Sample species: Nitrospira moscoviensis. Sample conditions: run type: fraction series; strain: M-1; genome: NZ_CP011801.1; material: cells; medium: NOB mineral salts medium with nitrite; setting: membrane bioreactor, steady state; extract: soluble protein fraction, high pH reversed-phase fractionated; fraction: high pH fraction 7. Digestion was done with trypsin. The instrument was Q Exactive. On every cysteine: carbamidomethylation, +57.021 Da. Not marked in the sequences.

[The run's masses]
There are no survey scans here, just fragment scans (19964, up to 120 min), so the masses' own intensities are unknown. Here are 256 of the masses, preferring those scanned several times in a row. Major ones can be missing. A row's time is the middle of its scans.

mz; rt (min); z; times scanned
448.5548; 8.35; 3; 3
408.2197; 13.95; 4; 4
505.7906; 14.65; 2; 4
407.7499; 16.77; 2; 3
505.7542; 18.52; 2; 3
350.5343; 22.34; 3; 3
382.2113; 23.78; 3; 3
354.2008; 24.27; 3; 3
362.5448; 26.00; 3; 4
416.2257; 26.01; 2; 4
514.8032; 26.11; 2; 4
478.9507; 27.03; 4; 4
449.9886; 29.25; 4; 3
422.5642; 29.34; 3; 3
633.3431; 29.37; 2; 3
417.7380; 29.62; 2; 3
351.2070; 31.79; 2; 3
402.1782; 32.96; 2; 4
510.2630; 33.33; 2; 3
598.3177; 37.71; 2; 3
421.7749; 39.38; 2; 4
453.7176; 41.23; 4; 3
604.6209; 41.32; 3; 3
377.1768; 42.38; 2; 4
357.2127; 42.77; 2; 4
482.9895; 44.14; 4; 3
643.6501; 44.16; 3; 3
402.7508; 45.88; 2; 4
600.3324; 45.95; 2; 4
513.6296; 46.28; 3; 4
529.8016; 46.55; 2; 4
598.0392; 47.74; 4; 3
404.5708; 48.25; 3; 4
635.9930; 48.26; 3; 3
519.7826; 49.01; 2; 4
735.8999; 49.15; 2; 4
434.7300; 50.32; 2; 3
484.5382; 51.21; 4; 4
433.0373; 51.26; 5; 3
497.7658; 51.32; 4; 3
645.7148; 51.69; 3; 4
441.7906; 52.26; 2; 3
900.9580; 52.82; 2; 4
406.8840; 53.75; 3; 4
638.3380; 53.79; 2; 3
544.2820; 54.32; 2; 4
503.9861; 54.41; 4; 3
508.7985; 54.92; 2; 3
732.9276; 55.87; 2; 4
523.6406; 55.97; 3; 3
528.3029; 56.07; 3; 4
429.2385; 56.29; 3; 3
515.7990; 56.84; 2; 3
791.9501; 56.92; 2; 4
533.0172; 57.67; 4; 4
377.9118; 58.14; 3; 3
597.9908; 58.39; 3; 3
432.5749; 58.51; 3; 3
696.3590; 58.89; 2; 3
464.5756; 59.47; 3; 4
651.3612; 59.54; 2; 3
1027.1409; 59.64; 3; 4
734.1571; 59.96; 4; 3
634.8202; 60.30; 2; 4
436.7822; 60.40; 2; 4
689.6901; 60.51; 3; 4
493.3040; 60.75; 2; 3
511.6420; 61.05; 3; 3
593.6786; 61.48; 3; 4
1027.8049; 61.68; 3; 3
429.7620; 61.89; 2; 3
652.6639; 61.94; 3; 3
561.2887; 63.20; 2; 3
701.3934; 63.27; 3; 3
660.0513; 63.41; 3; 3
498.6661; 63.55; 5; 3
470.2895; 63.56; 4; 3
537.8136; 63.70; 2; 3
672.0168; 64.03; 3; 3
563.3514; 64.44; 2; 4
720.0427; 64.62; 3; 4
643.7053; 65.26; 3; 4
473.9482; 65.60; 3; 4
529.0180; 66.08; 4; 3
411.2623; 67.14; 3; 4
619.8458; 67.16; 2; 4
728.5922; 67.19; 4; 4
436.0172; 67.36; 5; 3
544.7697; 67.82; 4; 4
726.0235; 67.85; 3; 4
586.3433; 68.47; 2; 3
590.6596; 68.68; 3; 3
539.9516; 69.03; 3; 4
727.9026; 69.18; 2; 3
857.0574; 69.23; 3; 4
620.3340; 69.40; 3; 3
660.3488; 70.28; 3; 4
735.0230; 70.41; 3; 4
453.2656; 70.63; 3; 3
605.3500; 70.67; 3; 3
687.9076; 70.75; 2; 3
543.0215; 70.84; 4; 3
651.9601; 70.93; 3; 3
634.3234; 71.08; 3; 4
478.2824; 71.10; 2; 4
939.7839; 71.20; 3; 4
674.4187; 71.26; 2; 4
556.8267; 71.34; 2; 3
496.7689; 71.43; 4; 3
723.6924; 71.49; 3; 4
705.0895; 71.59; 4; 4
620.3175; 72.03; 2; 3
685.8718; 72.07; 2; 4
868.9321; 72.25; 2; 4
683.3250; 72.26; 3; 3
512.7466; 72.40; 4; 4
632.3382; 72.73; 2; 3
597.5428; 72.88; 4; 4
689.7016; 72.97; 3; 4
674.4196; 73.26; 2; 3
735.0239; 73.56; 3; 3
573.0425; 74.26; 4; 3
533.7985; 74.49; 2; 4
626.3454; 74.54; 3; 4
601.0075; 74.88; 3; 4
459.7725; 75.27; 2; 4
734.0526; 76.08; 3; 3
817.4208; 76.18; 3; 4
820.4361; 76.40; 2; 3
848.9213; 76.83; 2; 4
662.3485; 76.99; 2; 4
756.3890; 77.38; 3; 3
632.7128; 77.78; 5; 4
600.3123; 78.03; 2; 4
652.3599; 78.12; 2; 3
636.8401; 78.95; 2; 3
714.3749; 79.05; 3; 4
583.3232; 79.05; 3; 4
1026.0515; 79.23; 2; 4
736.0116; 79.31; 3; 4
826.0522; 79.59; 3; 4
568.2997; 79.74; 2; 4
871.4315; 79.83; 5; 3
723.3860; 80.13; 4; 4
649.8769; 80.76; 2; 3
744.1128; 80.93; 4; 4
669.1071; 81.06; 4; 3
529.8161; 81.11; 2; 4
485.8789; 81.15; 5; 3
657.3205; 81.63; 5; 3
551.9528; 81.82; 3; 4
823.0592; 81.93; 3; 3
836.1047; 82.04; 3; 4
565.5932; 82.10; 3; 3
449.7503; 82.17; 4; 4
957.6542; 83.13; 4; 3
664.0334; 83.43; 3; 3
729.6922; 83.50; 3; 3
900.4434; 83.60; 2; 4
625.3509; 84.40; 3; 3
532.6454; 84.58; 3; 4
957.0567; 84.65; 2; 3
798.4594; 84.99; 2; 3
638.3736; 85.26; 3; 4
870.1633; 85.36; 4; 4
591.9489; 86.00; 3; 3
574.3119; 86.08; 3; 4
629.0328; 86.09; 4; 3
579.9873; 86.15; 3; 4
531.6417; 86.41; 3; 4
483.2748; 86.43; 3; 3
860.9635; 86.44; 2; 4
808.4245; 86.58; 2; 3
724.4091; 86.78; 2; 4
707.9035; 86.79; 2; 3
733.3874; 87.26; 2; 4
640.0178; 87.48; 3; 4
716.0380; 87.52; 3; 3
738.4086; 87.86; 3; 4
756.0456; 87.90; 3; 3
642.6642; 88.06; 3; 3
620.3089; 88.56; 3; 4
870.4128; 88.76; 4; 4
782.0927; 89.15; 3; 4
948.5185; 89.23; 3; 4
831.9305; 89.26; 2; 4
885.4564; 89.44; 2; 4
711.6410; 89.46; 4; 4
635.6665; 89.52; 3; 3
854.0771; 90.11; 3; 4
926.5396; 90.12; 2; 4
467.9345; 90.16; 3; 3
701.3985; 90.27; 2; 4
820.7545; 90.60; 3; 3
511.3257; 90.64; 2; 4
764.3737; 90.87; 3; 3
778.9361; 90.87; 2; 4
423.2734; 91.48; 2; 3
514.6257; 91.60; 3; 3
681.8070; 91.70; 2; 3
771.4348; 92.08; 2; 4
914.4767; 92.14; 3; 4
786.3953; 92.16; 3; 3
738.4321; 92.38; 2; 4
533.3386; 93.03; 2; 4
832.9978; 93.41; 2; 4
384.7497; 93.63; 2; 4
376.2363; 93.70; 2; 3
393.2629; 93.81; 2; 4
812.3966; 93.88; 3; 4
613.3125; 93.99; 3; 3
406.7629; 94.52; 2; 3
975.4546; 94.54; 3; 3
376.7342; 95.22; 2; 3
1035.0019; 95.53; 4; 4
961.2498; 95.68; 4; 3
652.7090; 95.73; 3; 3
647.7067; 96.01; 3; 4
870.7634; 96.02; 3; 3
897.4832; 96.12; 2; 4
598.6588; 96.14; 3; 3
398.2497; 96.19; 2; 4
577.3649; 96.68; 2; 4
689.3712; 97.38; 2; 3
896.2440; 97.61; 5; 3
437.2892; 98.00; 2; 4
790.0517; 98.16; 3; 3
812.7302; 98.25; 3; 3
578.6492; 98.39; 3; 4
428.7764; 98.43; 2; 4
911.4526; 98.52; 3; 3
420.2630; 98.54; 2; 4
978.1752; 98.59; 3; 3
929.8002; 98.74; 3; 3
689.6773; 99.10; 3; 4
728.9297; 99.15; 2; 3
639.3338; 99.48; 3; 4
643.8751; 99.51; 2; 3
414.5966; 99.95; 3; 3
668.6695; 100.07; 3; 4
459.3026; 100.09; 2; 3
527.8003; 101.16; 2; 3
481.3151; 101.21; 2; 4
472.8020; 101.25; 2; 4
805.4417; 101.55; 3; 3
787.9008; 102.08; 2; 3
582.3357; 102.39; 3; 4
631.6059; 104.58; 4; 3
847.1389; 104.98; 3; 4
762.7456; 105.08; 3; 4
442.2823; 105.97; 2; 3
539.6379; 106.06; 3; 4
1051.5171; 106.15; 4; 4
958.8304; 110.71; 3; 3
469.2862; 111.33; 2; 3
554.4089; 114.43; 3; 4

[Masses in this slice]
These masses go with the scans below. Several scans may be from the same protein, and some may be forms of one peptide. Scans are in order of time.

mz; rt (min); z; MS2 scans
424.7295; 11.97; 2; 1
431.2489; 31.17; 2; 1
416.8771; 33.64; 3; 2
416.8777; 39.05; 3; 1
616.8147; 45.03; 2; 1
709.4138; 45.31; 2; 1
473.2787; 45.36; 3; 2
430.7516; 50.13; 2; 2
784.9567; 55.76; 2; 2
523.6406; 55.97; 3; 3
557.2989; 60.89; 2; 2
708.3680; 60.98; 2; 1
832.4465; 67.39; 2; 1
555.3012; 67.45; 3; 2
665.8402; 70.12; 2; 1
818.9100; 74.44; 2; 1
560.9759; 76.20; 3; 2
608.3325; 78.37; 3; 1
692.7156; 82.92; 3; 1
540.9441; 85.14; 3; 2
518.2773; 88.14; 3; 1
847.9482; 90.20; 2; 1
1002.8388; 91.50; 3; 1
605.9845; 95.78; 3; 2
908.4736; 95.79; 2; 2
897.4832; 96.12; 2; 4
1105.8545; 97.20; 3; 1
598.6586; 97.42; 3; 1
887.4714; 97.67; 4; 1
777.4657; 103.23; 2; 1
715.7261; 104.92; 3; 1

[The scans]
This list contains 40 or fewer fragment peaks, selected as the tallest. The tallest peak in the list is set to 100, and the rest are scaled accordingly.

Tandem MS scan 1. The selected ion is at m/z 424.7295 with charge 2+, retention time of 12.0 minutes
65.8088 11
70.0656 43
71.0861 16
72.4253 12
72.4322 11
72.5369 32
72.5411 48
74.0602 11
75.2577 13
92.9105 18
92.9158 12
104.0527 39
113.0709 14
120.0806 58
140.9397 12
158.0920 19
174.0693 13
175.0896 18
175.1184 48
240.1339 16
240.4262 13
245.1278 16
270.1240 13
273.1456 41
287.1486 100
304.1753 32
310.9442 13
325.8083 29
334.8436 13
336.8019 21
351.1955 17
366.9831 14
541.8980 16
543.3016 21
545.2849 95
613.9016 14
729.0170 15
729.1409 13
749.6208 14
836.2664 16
Marked peaks:
70.0656 Imm-P
104.0527 Imm-M
120.0806 Imm-F
158.0920 y1-NH3
175.1184 y1
240.1339 internal-PAA
273.1456 y5^2
287.1486 b2-NH3
304.1753 b2
351.1955 y6^2
543.3016 b5
545.2849 y5
Leading candidate: FRPAAMR
Match probability: 95%
From: UDP-N-acetylmuramoyl-tripeptide--D-alanyl-D-alanine ligase (murF, A0A0K2G873)

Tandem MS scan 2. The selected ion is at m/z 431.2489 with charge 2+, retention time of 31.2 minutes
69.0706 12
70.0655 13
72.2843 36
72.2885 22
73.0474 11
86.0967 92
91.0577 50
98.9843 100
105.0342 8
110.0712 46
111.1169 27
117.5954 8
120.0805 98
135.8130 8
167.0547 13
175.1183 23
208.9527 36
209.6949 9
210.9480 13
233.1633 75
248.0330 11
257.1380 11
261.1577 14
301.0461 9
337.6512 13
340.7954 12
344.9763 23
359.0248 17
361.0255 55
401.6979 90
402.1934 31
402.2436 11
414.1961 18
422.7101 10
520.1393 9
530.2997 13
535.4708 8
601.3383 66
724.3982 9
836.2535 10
Marked peaks:
86.0967 Imm-L/I
120.0805 Imm-F
175.1183 y1
233.1633 a2
257.1380 y4-NH3^2
261.1577 b2
402.2436 y3
530.2997 y4
601.3383 y5
Leading candidate: FIAQLNR
Match probability: 95%
From: Succinate dehydrogenase/fumarate reductase, Fe-S protein subunit (sdhB, A0A0K2GJ86)

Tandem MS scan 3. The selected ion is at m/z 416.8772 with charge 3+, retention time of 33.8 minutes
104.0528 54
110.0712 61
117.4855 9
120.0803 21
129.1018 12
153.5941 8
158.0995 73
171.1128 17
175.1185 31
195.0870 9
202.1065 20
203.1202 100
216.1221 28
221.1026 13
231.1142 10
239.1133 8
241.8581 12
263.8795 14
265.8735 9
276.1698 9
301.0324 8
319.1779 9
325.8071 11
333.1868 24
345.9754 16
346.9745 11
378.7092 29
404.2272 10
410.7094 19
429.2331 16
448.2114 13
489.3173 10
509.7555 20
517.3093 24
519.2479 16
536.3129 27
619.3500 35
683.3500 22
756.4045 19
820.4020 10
Marked peaks:
104.0528 Imm-M
110.0712 Imm-H
120.0803 Imm-F
175.1185 y1
203.1202 a2
221.1026 internal-TH-H2O
231.1142 b2
239.1133 internal-TH
276.1698 y2
378.7092 y6-CH4SO^2
410.7094 y6^2
509.7555 y8^2
536.3129 y4
619.3500 y5-CH4SO
683.3500 y5
756.4045 y6-CH4SO
820.4020 y6
Leading candidate: MVPTHM[Oxidation]FLTR
Match probability: 99%
From: Pyruvoyl-dependent arginine decarboxylase AaxB (pdaD, A0A0K2GIA2)

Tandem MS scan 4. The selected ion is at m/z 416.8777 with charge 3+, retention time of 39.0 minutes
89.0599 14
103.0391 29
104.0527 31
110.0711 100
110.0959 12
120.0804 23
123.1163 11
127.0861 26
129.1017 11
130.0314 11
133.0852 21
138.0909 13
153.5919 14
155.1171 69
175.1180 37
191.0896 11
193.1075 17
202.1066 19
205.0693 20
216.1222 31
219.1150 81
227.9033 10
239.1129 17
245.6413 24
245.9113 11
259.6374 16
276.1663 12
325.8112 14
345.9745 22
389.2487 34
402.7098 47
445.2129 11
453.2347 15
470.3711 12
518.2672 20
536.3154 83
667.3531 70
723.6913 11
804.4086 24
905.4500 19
Same precursor as scan 3, but 5 min later. A modification may sit on another residue here, which would move the fragments between the two sites. Recurring here: scan 3's y1, y2 and y4.
Marked peaks:
104.0527 Imm-M
110.0711 Imm-H
120.0804 Imm-F
175.1180 y1
219.1150 a2
239.1129 internal-TH
276.1663 y2
389.2487 y3
402.7098 y6^2
445.2129 b4
453.2347 y7^2
518.2672 b5-CH4SO
536.3154 y4
667.3531 y5
804.4086 y6
905.4500 y7
Leading candidate: M[Oxidation]VPTHMFLTR
Match probability: 99%
From: Pyruvoyl-dependent arginine decarboxylase AaxB (pdaD, A0A0K2GIA2)

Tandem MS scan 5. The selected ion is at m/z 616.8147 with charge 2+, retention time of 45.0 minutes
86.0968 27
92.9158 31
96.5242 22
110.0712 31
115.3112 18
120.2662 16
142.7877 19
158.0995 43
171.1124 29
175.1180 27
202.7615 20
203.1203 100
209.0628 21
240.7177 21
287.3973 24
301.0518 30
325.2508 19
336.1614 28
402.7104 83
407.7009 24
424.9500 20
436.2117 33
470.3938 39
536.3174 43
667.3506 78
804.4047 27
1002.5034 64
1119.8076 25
Compared with scan 3, this peptide measures about 15.99 Da lighter. The peaks in common include that scan's y1 and y4. Moved by the same mass, divided by the ion's charge: that scan's y5 to 667.3506, y6 to 804.4047, y6^2 to 402.7104.
Marked peaks:
86.0968 Imm-L/I
110.0712 Imm-H
175.1180 y1
203.1203 a2
336.1614 internal-PTH
402.7104 y6^2
536.3174 y4
667.3506 y5
804.4047 y6
1002.5034 y8
Leading candidate: MVPTHMFLTR
Match probability: 99%
From: Pyruvoyl-dependent arginine decarboxylase AaxB (pdaD, A0A0K2GIA2)

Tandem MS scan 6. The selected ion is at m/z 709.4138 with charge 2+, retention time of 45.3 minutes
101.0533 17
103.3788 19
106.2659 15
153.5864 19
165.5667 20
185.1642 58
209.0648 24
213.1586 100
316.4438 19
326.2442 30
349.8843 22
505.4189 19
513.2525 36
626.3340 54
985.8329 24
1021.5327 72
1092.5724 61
Marked peaks:
185.1642 a2
213.1586 b2
326.2442 b3
513.2525 y5
626.3340 y6
1092.5724 y12
Leading candidate: VLLAGGPAIIHSGGR
Match probability: 90%
From: ornithine cyclodeaminase (NITMOv2_0476, A0A0K2G8K6)

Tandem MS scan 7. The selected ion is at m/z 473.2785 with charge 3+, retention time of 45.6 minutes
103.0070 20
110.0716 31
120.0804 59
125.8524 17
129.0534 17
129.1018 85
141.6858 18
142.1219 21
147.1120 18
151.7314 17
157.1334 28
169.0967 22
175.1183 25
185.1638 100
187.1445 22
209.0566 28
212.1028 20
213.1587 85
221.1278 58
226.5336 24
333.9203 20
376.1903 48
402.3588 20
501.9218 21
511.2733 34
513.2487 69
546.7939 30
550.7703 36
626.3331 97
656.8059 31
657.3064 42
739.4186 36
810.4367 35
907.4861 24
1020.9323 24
The same neutral mass as scan 6, at another charge and at about the same time. Recurring here: that scan's b2, y5 and y6.
Marked peaks:
110.0716 Imm-H
169.0967 internal-PA
175.1183 y1
185.1638 a2
212.1028 internal-GGP
213.1587 b2
376.1903 y4
511.2733 y11^2
513.2487 y5
546.7939 y12^2
626.3331 y6
739.4186 y7
Leading candidate: VLLAGGPAIIHSGGR
Match probability: 99%
From: ornithine cyclodeaminase (NITMOv2_0476, A0A0K2G8K6)

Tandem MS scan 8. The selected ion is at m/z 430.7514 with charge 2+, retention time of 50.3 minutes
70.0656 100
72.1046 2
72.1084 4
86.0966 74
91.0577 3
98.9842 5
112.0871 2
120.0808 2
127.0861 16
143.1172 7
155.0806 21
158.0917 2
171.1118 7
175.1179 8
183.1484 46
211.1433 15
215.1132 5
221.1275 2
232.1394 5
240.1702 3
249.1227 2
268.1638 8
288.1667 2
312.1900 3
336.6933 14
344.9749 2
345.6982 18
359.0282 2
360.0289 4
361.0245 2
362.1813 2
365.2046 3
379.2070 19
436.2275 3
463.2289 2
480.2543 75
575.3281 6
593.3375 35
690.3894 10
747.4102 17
Marked peaks:
70.0656 Imm-P
86.0966 Imm-L/I
112.0871 Imm-R-NH3
120.0808 Imm-F
127.0861 internal-GP-CO
143.1172 a2
155.0806 internal-GP
158.0917 y1-NH3
171.1118 b2
175.1179 y1
183.1484 internal-PL-CO
211.1433 internal-PL
215.1132 y2-NH3
221.1275 internal-TF-CO
232.1394 y2
240.1702 a3
249.1227 internal-TF
268.1638 b3
288.1667 y5-H2O^2
312.1900 internal-PLT
336.6933 y6-H2O^2
345.6982 y6^2
362.1813 y3-NH3
365.2046 y7-H2O^2
379.2070 y3
463.2289 y4-NH3
480.2543 y4
575.3281 y5-H2O
593.3375 y5
690.3894 y6
747.4102 y7
Leading candidate: LGPLTFGR
Match probability: 99%
From: ATP-dependent zinc metalloprotease FtsH (ftsH, A0A0K2GB75)

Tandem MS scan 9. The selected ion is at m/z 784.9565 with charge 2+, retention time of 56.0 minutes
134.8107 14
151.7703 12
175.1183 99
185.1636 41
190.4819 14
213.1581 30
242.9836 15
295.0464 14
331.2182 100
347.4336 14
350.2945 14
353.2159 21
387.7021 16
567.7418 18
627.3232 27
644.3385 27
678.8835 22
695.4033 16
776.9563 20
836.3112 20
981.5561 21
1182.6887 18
Marked peaks:
175.1183 y1
185.1636 a2
213.1581 b2
331.2182 y2
353.2159 b4-H2O
627.3232 y5-NH3
644.3385 y5
678.8835 y13^2
981.5561 y9-NH3
Leading candidate: LVSASIGLAIPTDRR
Match probability: 90%
From: Pyruvoyl-dependent arginine decarboxylase AaxB (pdaD, A0A0K2GIA2)

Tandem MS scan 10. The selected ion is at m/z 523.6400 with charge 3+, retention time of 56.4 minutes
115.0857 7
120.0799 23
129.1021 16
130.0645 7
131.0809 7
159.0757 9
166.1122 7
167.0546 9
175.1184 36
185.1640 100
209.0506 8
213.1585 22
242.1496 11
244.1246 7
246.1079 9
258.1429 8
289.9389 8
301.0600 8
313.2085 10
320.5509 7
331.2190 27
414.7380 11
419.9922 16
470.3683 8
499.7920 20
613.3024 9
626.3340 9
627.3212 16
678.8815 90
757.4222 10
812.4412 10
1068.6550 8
The same neutral mass as scan 9, in a different charge state and at about the same time. Recurring here: scan 9's b2, y1, y2 and y13^2.
Marked peaks:
131.0809 internal-SA-CO
159.0757 internal-SA
166.1122 y2^2
175.1184 y1
185.1640 a2
213.1585 b2
242.1496 internal-GLA
246.1079 internal-SAS
258.1429 internal-VSA
313.2085 y2-H2O
331.2190 y2
414.7380 y7^2
499.7920 y9^2
626.3340 y5-H2O
627.3212 y5-NH3
678.8815 y13^2
757.4222 y6
Leading candidate: LVSASIGLAIPTDRR
Match probability: 90%
From: Pyruvoyl-dependent arginine decarboxylase AaxB (pdaD, A0A0K2GIA2)

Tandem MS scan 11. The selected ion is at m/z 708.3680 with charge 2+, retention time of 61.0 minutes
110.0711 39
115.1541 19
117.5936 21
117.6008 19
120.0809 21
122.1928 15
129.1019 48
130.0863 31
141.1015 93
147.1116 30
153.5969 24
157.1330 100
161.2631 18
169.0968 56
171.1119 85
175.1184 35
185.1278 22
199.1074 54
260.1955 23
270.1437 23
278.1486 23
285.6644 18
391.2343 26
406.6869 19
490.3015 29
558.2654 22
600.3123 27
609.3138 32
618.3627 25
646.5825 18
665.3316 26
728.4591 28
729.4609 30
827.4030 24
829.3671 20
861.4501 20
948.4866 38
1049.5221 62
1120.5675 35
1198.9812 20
Marked peaks: none made
Leading candidate: none found

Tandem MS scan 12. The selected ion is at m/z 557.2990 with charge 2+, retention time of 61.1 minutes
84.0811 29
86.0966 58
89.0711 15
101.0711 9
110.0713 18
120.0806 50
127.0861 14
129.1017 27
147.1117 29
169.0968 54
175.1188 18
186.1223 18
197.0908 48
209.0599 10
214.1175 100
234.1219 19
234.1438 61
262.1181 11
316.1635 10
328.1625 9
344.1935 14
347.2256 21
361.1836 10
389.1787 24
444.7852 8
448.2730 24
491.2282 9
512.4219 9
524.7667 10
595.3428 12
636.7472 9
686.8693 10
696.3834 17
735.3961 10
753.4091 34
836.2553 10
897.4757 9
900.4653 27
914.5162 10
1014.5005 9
Marked peaks:
84.0811 Imm-K-NH3
86.0966 Imm-L/I
120.0806 Imm-F
129.1017 y1-H2O
147.1117 y1
186.1223 a2
197.0908 b2-NH3
214.1175 b2
234.1219 internal-NF-CO
234.1438 y2
262.1181 internal-NF
347.2256 y3
361.1836 b3
448.2730 y4
595.3428 y5
696.3834 y6
735.3961 y7-H2O
753.4091 y7
900.4653 y8
Leading candidate: VNFGTFTISK
Match probability: 99%
From: HU, DNA-binding transcriptional regulator, beta subunit (hupB, A0A0K2G735)

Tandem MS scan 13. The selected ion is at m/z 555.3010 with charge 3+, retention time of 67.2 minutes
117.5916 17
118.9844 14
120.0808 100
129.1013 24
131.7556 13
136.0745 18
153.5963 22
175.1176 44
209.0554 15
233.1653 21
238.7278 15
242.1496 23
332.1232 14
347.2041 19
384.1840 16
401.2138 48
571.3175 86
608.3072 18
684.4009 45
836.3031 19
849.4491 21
Marked peaks:
175.1176 y1
242.1496 internal-QL
384.1840 y3-NH3
401.2138 y3
571.3175 y5
684.4009 y6
849.4491 b8
Leading candidate: LASHQLAQMLGIPER
Match probability: 90%
From: Transcriptional regulator (NITMOv2_4836, A0A0K2GK19)

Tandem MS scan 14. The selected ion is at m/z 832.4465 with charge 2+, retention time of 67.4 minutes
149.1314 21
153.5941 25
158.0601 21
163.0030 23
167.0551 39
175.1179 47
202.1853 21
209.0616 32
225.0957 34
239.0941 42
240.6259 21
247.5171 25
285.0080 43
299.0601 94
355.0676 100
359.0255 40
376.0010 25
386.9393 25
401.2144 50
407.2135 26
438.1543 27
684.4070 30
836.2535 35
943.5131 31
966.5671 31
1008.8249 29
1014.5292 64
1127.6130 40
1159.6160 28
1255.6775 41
Same neutral mass as scan 13, in a different charge state and at about the same time. Shared peaks include that scan's y1, y3 and y6.
Marked peaks:
175.1179 y1
401.2144 y3
684.4070 y6
943.5131 y8
1014.5292 y9
1127.6130 y10
1255.6775 y11
Leading candidate: LASHQLAQMLGIPER
Match probability: 99%
From: Transcriptional regulator (NITMOv2_4836, A0A0K2GK19)

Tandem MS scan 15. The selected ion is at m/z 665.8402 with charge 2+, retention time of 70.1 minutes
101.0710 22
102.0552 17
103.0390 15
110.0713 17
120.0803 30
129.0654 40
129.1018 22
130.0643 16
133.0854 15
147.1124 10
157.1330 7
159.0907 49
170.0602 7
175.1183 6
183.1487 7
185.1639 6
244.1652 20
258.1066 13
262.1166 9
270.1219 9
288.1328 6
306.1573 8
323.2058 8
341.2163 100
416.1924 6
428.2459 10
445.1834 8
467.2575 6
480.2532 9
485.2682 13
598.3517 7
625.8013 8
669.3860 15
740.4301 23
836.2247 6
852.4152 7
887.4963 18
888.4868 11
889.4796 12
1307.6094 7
Marked peaks:
101.0710 a2
102.0552 Imm-E
120.0803 Imm-F
129.0654 b2
129.1018 y1-H2O
147.1124 y1
159.0907 Imm-W
244.1652 y2
258.1066 b3
323.2058 y3-H2O
341.2163 y3
428.2459 y4
467.2575 y5-H2O
485.2682 y5
598.3517 y6
669.3860 y7
740.4301 y8
887.4963 y9
Leading candidate: GAEWFAAIGSPPK
Match probability: 99%
From: NADH-quinone oxidoreductase subunit F (nuoF, A0A0K2G7R9)

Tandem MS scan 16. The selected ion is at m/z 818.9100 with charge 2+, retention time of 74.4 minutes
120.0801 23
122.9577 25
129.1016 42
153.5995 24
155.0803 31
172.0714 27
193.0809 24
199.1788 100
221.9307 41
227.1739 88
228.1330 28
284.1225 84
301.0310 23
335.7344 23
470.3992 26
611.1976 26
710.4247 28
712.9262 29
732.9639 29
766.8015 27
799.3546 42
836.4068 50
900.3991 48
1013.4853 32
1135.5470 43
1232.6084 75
Marked peaks:
120.0801 Imm-F
199.1788 a2
227.1739 b2
284.1225 internal-PGE
799.3546 y6
836.4068 y7-CH4SO
900.3991 y7
1013.4853 y8
1232.6084 y11-CH4SO
Leading candidate: LLNPGEITFCVM[Oxidation]AR
Match probability: 90%
From: Pyruvoyl-dependent arginine decarboxylase AaxB (pdaD, A0A0K2GIA2)

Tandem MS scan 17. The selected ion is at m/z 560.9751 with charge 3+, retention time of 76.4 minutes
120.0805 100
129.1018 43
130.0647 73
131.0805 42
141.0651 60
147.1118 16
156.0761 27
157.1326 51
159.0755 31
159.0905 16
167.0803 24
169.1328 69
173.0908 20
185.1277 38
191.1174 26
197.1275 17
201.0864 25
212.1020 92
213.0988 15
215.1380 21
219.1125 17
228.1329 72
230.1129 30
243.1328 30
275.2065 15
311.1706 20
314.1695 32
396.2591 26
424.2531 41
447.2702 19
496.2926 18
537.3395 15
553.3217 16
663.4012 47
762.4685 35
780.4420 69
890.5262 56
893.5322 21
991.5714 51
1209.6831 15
Marked peaks:
120.0805 Imm-F
129.1018 y1-H2O
131.0805 a2
141.0651 b2-H2O
147.1118 y1
157.1326 internal-AL-CO
159.0755 b2
173.0908 internal-TA
185.1277 internal-AL
191.1174 internal-AF-CO
201.0864 internal-EA
212.1020 b3-H2O
215.1380 internal-LE-CO
219.1125 internal-AF
228.1329 internal-GAV
230.1129 b3
243.1328 internal-LE
275.2065 y2
314.1695 internal-ALE
496.2926 y10^2
663.4012 y6
762.4685 y7
890.5262 y9
991.5714 y10
1209.6831 y12
Leading candidate: GTALEAFTGAVTSSLKK
Match probability: 99%
From: HU, DNA-binding transcriptional regulator, beta subunit (hupB, A0A0K2G735)

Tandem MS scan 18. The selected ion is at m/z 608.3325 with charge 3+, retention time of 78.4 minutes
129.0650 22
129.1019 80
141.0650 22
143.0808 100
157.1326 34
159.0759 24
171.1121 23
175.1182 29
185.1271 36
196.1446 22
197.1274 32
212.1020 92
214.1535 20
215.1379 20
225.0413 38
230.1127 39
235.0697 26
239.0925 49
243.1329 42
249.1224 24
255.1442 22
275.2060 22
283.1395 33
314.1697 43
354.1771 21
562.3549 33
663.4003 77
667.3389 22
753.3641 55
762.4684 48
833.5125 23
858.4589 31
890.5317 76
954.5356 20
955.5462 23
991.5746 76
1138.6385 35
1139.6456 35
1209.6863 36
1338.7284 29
Against scan 17, the neutral mass is about 142.07 Da heavier. The peaks in common include scan 17's y2, y6, y7, y9, y10 and y12.
Marked peaks:
129.0650 internal-AG
129.1019 y1-H2O
141.0650 internal-GT-H2O
143.0808 b2
157.1326 internal-AL-CO
159.0759 internal-GT
171.1121 internal-AV
185.1271 internal-AL
212.1020 internal-AGT-H2O
215.1379 internal-LE-CO
230.1127 internal-AGT
243.1329 internal-LE
249.1224 internal-FT
275.2060 y2
283.1395 b4-H2O
314.1697 internal-ALE
354.1771 b5-H2O
562.3549 y5
663.4003 y6
667.3389 b8-H2O
762.4684 y7
833.5125 y8
890.5317 y9
991.5746 y10
1138.6385 y11
1139.6456 y11 iso1
1209.6863 y12
1338.7284 y13
Leading candidate: AAGTALEAFTGAVTSSLKK
Match probability: 99%
From: HU, DNA-binding transcriptional regulator, beta subunit (hupB, A0A0K2G735)

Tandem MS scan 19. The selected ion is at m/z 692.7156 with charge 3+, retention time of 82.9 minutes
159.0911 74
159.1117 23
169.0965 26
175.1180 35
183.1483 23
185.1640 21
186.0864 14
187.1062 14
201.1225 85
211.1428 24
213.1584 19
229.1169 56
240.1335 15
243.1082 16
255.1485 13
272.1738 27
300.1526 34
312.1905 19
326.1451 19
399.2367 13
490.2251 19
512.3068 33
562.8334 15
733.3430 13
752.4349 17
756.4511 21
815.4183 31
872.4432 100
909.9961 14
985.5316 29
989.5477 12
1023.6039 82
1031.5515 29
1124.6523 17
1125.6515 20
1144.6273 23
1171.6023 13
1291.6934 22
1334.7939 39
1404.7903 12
Marked peaks:
159.1117 a2
169.0965 b2-H2O
175.1180 y1
187.1062 b2
240.1335 b3-H2O
490.2251 y4
733.3430 y6
752.4349 y13^2
909.9961 y16^2
1031.5515 y9
1144.6273 y10
1291.6934 y11
1404.7903 y12
Leading candidate: VSASDLVLFLGLKKDEADR
Match probability: 99%
From: Uncharacterized protein (NITMOv2_0954, A0A0K2G8V4)
Looks chimeric with: DIAAGGQGAPLTPAVHALLFR, 3+, precursor 692.38. Ions: b2 229.1169, b3 300.1526, y6 756.4511, y9 1023.6039, y10 1124.6523, y12 1334.7939

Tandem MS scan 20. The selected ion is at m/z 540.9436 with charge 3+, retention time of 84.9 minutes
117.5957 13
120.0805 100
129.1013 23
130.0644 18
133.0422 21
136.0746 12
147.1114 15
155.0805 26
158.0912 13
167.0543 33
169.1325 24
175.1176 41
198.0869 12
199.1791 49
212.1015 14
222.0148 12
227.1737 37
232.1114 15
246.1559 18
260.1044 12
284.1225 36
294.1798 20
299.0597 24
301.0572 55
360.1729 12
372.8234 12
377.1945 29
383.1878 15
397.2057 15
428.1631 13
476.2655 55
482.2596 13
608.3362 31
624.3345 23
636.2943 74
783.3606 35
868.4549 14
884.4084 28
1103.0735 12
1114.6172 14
Against scan 16, the neutral mass is about 16.00 Da lighter. The peaks in common include that scan's b2. Shifted by that mass: that scan's y6 to 783.3606, y7 to 884.4084.
Marked peaks:
120.0805 Imm-F
133.0422 Imm-C(cam)
155.0805 internal-PG
158.0912 y1-NH3
175.1176 y1
199.1791 a2
212.1015 internal-NP
227.1737 b2
232.1114 internal-CV-CO
246.1559 y2
260.1044 internal-CV
284.1225 internal-PGE
360.1729 y3-NH3
377.1945 y3
397.2057 internal-PGEI
476.2655 y4
624.3345 b6
636.2943 y5
783.3606 y6
884.4084 y7
Leading candidate: LLNPGEITFCVMAR
Match probability: 99%
From: Pyruvoyl-dependent arginine decarboxylase AaxB (pdaD, A0A0K2GIA2)

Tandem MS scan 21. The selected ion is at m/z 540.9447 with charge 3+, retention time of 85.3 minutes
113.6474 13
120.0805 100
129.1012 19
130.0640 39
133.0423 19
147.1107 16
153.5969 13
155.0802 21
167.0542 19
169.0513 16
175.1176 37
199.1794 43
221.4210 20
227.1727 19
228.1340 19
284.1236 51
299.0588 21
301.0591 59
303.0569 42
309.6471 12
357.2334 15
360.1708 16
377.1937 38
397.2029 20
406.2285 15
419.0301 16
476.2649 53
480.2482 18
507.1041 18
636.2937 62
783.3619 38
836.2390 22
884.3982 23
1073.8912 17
Same precursor as scan 20 and at about the same time. Recurring here: scan 20's b2, y1, y3, y4, y5, y6 and y7.
Marked peaks:
120.0805 Imm-F
133.0423 Imm-C(cam)
155.0802 internal-PG
175.1176 y1
199.1794 a2
227.1727 b2
228.1340 internal-LN
284.1236 internal-PGE
360.1708 y3-NH3
377.1937 y3
397.2029 internal-PGEI
476.2649 y4
636.2937 y5
783.3619 y6
884.3982 y7
Leading candidate: LLNPGEITFCVMAR
Match probability: 99%
From: Pyruvoyl-dependent arginine decarboxylase AaxB (pdaD, A0A0K2GIA2)

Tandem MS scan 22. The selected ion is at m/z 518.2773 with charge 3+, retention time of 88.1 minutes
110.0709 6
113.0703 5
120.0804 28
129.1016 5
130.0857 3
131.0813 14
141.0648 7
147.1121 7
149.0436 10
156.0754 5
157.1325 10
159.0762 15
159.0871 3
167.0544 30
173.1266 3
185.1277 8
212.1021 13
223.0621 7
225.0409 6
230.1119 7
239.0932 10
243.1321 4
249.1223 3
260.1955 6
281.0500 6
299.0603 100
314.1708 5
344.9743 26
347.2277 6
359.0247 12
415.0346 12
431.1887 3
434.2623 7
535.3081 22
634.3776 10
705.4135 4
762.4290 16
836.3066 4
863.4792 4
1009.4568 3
Compared with scan 17, this peptide measures about 128.09 Da lighter. Recurring here: scan 17's b2, b3 and y1. Shifted by that mass: scan 17's y6 to 535.3081 (y5 here), y7 to 634.3776 (y6 here), y9 to 762.4290 (y8 here), y10 to 863.4792 (y9 here).
Marked peaks:
120.0804 Imm-F
129.1016 y1-H2O
130.0857 y1-NH3
131.0813 a2
141.0648 b2-H2O
147.1121 y1
159.0762 b2
212.1021 b3-H2O
230.1119 b3
260.1955 y2
314.1708 internal-ALE
347.2277 y3
434.2623 y4
535.3081 y5
634.3776 y6
705.4135 y7
762.4290 y8
863.4792 y9
Leading candidate: GTALEAFTGAVTSSLK
Match probability: 99%
From: HU, DNA-binding transcriptional regulator, beta subunit (hupB, A0A0K2G735)

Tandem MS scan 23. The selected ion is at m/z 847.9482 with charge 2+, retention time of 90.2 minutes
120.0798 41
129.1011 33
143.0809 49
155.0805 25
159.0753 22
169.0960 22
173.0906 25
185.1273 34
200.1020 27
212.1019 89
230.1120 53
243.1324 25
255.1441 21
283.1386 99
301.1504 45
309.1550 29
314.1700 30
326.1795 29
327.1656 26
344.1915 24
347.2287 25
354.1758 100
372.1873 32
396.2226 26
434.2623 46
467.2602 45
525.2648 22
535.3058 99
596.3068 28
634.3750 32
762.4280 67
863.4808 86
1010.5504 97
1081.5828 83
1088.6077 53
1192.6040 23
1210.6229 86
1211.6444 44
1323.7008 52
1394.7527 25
Relative to scan 18, the neutral mass is about 128.09 Da lighter. Shared peaks include scan 18's b2. Shifted by that mass: that scan's y5 to 434.2623 (y4 here), y6 to 535.3058 (y5 here), y7 to 634.3750 (y6 here), y9 to 762.4280 (y8 here), y10 to 863.4808 (y9 here).
Marked peaks:
120.0798 Imm-F
129.1011 y1-H2O
143.0809 b2
155.0805 internal-TA-H2O
159.0753 internal-GT
173.0906 internal-TA
185.1273 internal-AL
200.1020 b3
212.1019 internal-AGT-H2O
230.1120 internal-AGT
243.1324 internal-LE
283.1386 b4-H2O
301.1504 b4
314.1700 internal-ALE
344.1915 a5
347.2287 y3
354.1758 b5-H2O
372.1873 b5
434.2623 y4
467.2602 b6-H2O
535.3058 y5
596.3068 b7-H2O
634.3750 y6
762.4280 y8
863.4808 y9
1010.5504 y10
1081.5828 y11
1192.6040 y12-H2O
1210.6229 y12
1323.7008 y13
1394.7527 y14
Leading candidate: AAGTALEAFTGAVTSSLK
Match probability: 99%
From: HU, DNA-binding transcriptional regulator, beta subunit (hupB, A0A0K2G735)

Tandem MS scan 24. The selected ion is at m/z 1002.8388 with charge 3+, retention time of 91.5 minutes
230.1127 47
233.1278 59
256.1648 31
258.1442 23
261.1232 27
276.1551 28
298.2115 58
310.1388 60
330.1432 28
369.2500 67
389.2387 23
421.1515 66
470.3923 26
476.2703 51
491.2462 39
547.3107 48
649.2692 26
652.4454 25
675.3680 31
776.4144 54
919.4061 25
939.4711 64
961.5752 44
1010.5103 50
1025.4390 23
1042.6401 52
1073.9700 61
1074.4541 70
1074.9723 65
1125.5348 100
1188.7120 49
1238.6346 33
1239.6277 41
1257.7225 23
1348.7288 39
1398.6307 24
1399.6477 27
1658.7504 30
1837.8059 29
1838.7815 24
Marked peaks:
230.1127 internal-TQ
233.1278 internal-PY-CO
256.1648 internal-ALA
258.1442 y2-H2O
261.1232 internal-PY
276.1551 y2
298.2115 b3
369.2500 b4
389.2387 y3
421.1515 internal-CPY
476.2703 y4
547.3107 y5
652.4454 b7
675.3680 y6
776.4144 y7
939.4711 y8
961.5752 b10
1010.5103 y9
1042.6401 b11-H2O
1125.5348 y10
1188.7120 b12
1238.6346 y11
1239.6277 y11 iso1
1348.7288 b13
1398.6307 y12
1658.7504 y14
Leading candidate: ALIALAVAHTVQCPYCIDAYTQASLEK
Match probability: 99%
From: 4-carboxymuconolactone decarboxylase (NITMOv2_0039, A0A0K2G6C1)

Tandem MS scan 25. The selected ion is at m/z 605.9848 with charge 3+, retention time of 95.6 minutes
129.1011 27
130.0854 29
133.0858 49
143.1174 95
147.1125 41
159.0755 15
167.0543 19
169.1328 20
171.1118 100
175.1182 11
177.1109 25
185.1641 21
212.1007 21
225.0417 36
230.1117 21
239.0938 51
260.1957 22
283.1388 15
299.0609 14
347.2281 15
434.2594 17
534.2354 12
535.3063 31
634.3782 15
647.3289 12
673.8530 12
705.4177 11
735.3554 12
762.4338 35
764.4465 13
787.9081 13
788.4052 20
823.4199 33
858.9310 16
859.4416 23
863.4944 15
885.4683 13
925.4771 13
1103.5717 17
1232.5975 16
Relative to scan 23, the neutral mass is about 121.05 Da heavier. Recurring here: scan 23's y3, y4, y5, y6, y8 and y9.
Marked peaks:
129.1011 y1-H2O
130.0854 y1-NH3
143.1174 a2
147.1125 y1
159.0755 internal-GT
171.1118 b2
212.1007 internal-AGT-H2O
230.1117 internal-AGT
260.1957 y2
347.2281 y3
434.2594 y4
535.3063 y5
634.3782 y6
705.4177 y7
735.3554 b8
762.4338 y8
787.9081 y16^2
788.4052 y16^2 iso1
823.4199 y17^2
858.9310 y18^2
863.4944 y9
1232.5975 y12
Leading candidate: VAAGTALEAFTGAVTSSLK and a sodium ion in place of a proton (+21.982 Da), position not fixed by the fragments
Match probability: 90%
From: HU, DNA-binding transcriptional regulator, beta subunit (hupB, A0A0K2G735)

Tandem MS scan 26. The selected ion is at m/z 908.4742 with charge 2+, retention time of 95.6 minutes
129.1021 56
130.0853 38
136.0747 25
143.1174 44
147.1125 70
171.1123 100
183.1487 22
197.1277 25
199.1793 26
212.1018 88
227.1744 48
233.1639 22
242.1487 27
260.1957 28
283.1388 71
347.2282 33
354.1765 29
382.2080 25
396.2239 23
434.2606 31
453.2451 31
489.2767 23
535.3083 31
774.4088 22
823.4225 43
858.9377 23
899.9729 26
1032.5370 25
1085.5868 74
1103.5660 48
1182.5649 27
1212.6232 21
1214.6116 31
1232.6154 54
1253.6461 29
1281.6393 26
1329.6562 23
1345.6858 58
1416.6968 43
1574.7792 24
The same neutral mass and time as scan 25, whose b2, y2, y3, y4, y5, y12, y17^2 and y18^2 recur. So it is probably the same peptide, though this scan can't settle it alone.
Marked peaks: none made
Leading candidate: no reliable match

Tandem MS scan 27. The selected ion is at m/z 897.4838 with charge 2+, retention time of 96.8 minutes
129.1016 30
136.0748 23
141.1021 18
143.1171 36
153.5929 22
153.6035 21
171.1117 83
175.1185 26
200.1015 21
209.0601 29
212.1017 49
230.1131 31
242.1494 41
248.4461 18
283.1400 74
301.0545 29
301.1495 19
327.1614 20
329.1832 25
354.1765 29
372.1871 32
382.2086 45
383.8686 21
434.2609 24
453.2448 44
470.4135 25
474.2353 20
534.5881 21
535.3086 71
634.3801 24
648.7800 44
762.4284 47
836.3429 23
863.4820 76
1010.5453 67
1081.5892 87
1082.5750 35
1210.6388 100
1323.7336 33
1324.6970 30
Relative to scan 25, the neutral mass is about 21.98 Da lighter. The peaks in common include scan 25's b2, y4, y5, y6, y8 and y9. Shifted by that mass: scan 25's y12 to 1210.6388.
Marked peaks:
129.1016 y1-H2O
143.1171 a2
171.1117 b2
200.1015 internal-AAG
212.1017 internal-AGT-H2O
230.1131 internal-AGT
242.1494 b3
301.1495 internal-AAGT
329.1832 internal-TGAV
382.2086 b5-H2O
434.2609 y4
453.2448 b6-H2O
535.3086 y5
634.3801 y6
762.4284 y8
863.4820 y9
1010.5453 y10
1081.5892 y11
1210.6388 y12
1323.7336 y13
Leading candidate: VAAGTALEAFTGAVTSSLK
Match probability: 99%
From: HU, DNA-binding transcriptional regulator, beta subunit (hupB, A0A0K2G735)

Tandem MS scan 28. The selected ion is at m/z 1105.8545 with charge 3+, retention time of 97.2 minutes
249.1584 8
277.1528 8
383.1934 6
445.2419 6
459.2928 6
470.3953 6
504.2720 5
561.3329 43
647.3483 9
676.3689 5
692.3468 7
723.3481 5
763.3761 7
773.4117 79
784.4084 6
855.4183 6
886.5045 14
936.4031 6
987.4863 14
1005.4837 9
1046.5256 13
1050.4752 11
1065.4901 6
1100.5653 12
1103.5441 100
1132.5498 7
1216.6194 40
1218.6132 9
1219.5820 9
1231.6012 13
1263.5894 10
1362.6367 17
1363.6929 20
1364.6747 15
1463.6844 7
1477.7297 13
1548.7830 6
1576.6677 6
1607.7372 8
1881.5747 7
Marked peaks:
561.3329 y5
676.3689 y6
723.3481 b13-H2O^2
773.4117 y7
886.5045 y8
987.4863 b9
1046.5256 y9
1050.4752 b19^2
1100.5653 b10
1103.5441 y10
1216.6194 y11
1231.6012 b11
1263.5894 b23-NH3^2
1362.6367 b12
1363.6929 y12
1463.6844 b13
1477.7297 y13
1548.7830 y14
1607.7372 b15
Leading candidate: VPLGDGRYEIMMTSGCANFIGCIPDATTLR
Match probability: 99%
From: Lipoprotein (NITMOv2_3791, A0A0K2GGW7)

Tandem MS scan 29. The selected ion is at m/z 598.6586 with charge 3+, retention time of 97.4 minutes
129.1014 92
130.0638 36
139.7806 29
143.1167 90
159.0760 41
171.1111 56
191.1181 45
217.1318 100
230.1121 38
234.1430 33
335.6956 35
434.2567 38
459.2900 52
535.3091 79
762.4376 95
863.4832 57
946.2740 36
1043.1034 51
Same neutral mass as scan 27, at another charge. The peaks in common include that scan's b2, y4, y5, y8 and y9.
Marked peaks:
129.1014 y1-H2O
143.1167 a2
159.0760 internal-GT
171.1111 b2
230.1121 internal-AGT
434.2567 y4
535.3091 y5
762.4376 y8
863.4832 y9
Leading candidate: VAAGTALEAFTGAVTSSLK
Match probability: 90%
From: HU, DNA-binding transcriptional regulator, beta subunit (hupB, A0A0K2G735)

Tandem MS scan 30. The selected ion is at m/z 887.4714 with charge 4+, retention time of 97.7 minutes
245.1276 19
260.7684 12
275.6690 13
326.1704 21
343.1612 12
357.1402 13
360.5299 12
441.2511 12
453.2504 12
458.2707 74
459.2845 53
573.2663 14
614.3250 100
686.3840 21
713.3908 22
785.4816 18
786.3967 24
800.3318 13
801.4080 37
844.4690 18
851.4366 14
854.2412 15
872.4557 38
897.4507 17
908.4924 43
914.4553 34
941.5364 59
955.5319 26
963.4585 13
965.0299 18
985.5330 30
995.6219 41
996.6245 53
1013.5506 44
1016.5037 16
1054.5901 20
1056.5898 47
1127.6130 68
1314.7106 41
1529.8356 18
Marked peaks:
326.1704 b3-NH3
343.1612 internal-DNI
453.2504 b4-H2O
614.3250 y6
686.3840 y13^2
713.3908 y7
844.4690 y17^2
908.4924 y19^2
914.4553 b8
955.5319 y9
965.0299 y20^2
1013.5506 y21^2
1054.5901 y10
1529.8356 y15
Leading candidate: IQTQTDNIIQTYTPIGASAASGFLVNKVPLGDGR at M+1
Match probability: 90%
From: Lipoprotein (NITMOv2_3791, A0A0K2GGW7)

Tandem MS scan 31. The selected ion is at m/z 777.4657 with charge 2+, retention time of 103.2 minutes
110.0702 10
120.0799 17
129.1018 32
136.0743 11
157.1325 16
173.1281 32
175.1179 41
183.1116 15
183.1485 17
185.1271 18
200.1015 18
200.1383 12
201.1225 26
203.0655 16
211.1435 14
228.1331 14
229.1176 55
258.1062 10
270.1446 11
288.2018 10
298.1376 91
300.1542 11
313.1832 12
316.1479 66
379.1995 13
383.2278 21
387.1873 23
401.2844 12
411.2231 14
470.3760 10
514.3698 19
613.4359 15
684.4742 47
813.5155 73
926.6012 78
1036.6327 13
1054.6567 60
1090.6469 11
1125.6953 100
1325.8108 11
Marked peaks:
157.1325 internal-IA-CO
175.1179 y1
185.1271 internal-IA
200.1015 internal-AQ
201.1225 a2
203.0655 internal-DS
229.1176 b2
288.2018 y2
298.1376 b3-H2O
300.1542 internal-EAV
313.1832 internal-IAQ
316.1479 b3
387.1873 internal-DSIA
401.2844 y3
411.2231 b4-H2O
514.3698 y4
613.4359 y5
684.4742 y6
813.5155 y7
926.6012 y8
1054.6567 y9
1125.6953 y10
1325.8108 y12
Leading candidate: IDSIAQLEAVLLLR
Match probability: 99%
From: Uncharacterized protein (NITMOv2_2700, A0A0K2GDT2)

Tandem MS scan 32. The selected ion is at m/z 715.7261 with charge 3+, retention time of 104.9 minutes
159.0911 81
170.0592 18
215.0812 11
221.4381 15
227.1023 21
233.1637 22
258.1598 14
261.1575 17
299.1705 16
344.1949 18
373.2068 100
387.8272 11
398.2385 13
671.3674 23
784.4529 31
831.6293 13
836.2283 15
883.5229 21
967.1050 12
Marked peaks:
159.0911 Imm-W
227.1023 internal-PE
233.1637 a2
261.1575 b2
299.1705 internal-IAN
344.1949 b3-H2O
373.2068 y3
398.2385 internal-VIAN
671.3674 y6
784.4529 y7
883.5229 y8
Leading candidate: LFTVADLSEVWVIANIPEK at M+1
Match probability: 90%
From: Putative Heavy metal efflux system, membrane fusion protein (NITMOv2_2615, A0A0K2GDK0)

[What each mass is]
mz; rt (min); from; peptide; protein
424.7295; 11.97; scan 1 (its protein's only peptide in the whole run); FRPAAMR; murF (rests on one peptide)
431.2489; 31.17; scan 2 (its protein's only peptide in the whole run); FIAQLNR; sdhB (rests on one peptide)
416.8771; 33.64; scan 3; MVPTHM[Oxidation]FLTR; pdaD
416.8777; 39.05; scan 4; M[Oxidation]VPTHMFLTR; pdaD
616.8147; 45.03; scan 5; MVPTHMFLTR; pdaD
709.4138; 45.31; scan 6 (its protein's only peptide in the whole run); VLLAGGPAIIHSGGR; ornithine cyclodeaminase (A0A0K2G8K6) (rests on one peptide)
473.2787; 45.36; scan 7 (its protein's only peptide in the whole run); VLLAGGPAIIHSGGR; ornithine cyclodeaminase (A0A0K2G8K6) (rests on one peptide)
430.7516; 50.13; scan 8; LGPLTFGR; ftsH
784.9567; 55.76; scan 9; LVSASIGLAIPTDRR; pdaD
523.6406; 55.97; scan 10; LVSASIGLAIPTDRR; pdaD
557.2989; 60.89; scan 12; VNFGTFTISK; hupB
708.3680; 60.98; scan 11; unlabelled; -
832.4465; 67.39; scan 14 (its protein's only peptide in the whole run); LASHQLAQMLGIPER; Transcriptional regulator (A0A0K2GK19) (rests on one peptide)
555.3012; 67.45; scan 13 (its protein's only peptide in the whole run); LASHQLAQMLGIPER; Transcriptional regulator (A0A0K2GK19) (rests on one peptide)
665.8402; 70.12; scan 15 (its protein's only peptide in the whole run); GAEWFAAIGSPPK; nuoF (rests on one peptide)
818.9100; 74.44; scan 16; LLNPGEITFCVM[Oxidation]AR; pdaD
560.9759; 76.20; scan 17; GTALEAFTGAVTSSLKK; hupB
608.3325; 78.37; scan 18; AAGTALEAFTGAVTSSLKK; hupB
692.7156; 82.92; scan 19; VSASDLVLFLGLKKDEADR; Uncharacterized protein (A0A0K2G8V4)
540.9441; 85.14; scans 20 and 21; LLNPGEITFCVMAR; pdaD
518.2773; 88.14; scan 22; GTALEAFTGAVTSSLK; hupB
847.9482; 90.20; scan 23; AAGTALEAFTGAVTSSLK; hupB
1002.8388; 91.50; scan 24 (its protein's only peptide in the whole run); ALIALAVAHTVQCPYCIDAYTQASLEK; 4-carboxymuconolactone decarboxylase (A0A0K2G6C1) (rests on one peptide)
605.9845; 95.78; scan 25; VAAGTALEAFTGAVTSSLK and a sodium ion in place of a proton (+21.982 Da), position not fixed by the fragments; hupB
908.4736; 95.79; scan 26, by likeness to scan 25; VAAGTALEAFTGAVTSSLK plus a sodium ion in place of a proton (+21.982 Da), site not determined; hupB
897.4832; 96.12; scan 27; VAAGTALEAFTGAVTSSLK; hupB
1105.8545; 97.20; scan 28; VPLGDGRYEIMMTSGCANFIGCIPDATTLR; Lipoprotein (A0A0K2GGW7)
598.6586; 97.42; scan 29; VAAGTALEAFTGAVTSSLK; hupB
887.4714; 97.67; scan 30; IQTQTDNIIQTYTPIGASAASGFLVNKVPLGDGR at M+1; Lipoprotein (A0A0K2GGW7)
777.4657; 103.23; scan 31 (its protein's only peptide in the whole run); IDSIAQLEAVLLLR; Uncharacterized protein (A0A0K2GDT2) (rests on one peptide)
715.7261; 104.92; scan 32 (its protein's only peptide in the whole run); LFTVADLSEVWVIANIPEK at M+1; Putative Heavy metal efflux system, membrane fusion protein (A0A0K2GDK0) (rests on one peptide)

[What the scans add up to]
- Scans 3, 4, 5, 9, 10, 16, 20 and 21: 3 peptides of Pyruvoyl-dependent arginine decarboxylase AaxB (pdaD, A0A0K2GIA2). These scans cover residues 1-10, 58-71 and 80-94 of its 189 residues.
- Scans 12, 17, 18, 22, 23, 25, 27 and 29: 6 peptides of HU, DNA-binding transcriptional regulator, beta subunit (hupB, A0A0K2G735). These scans cover residues 19-38 and 45-54 of its 90 residues.
- Scans 28 and 30: 2 peptides of Lipoprotein (NITMOv2_3791, A0A0K2GGW7). These scans cover residues 61-117 of its 140 residues.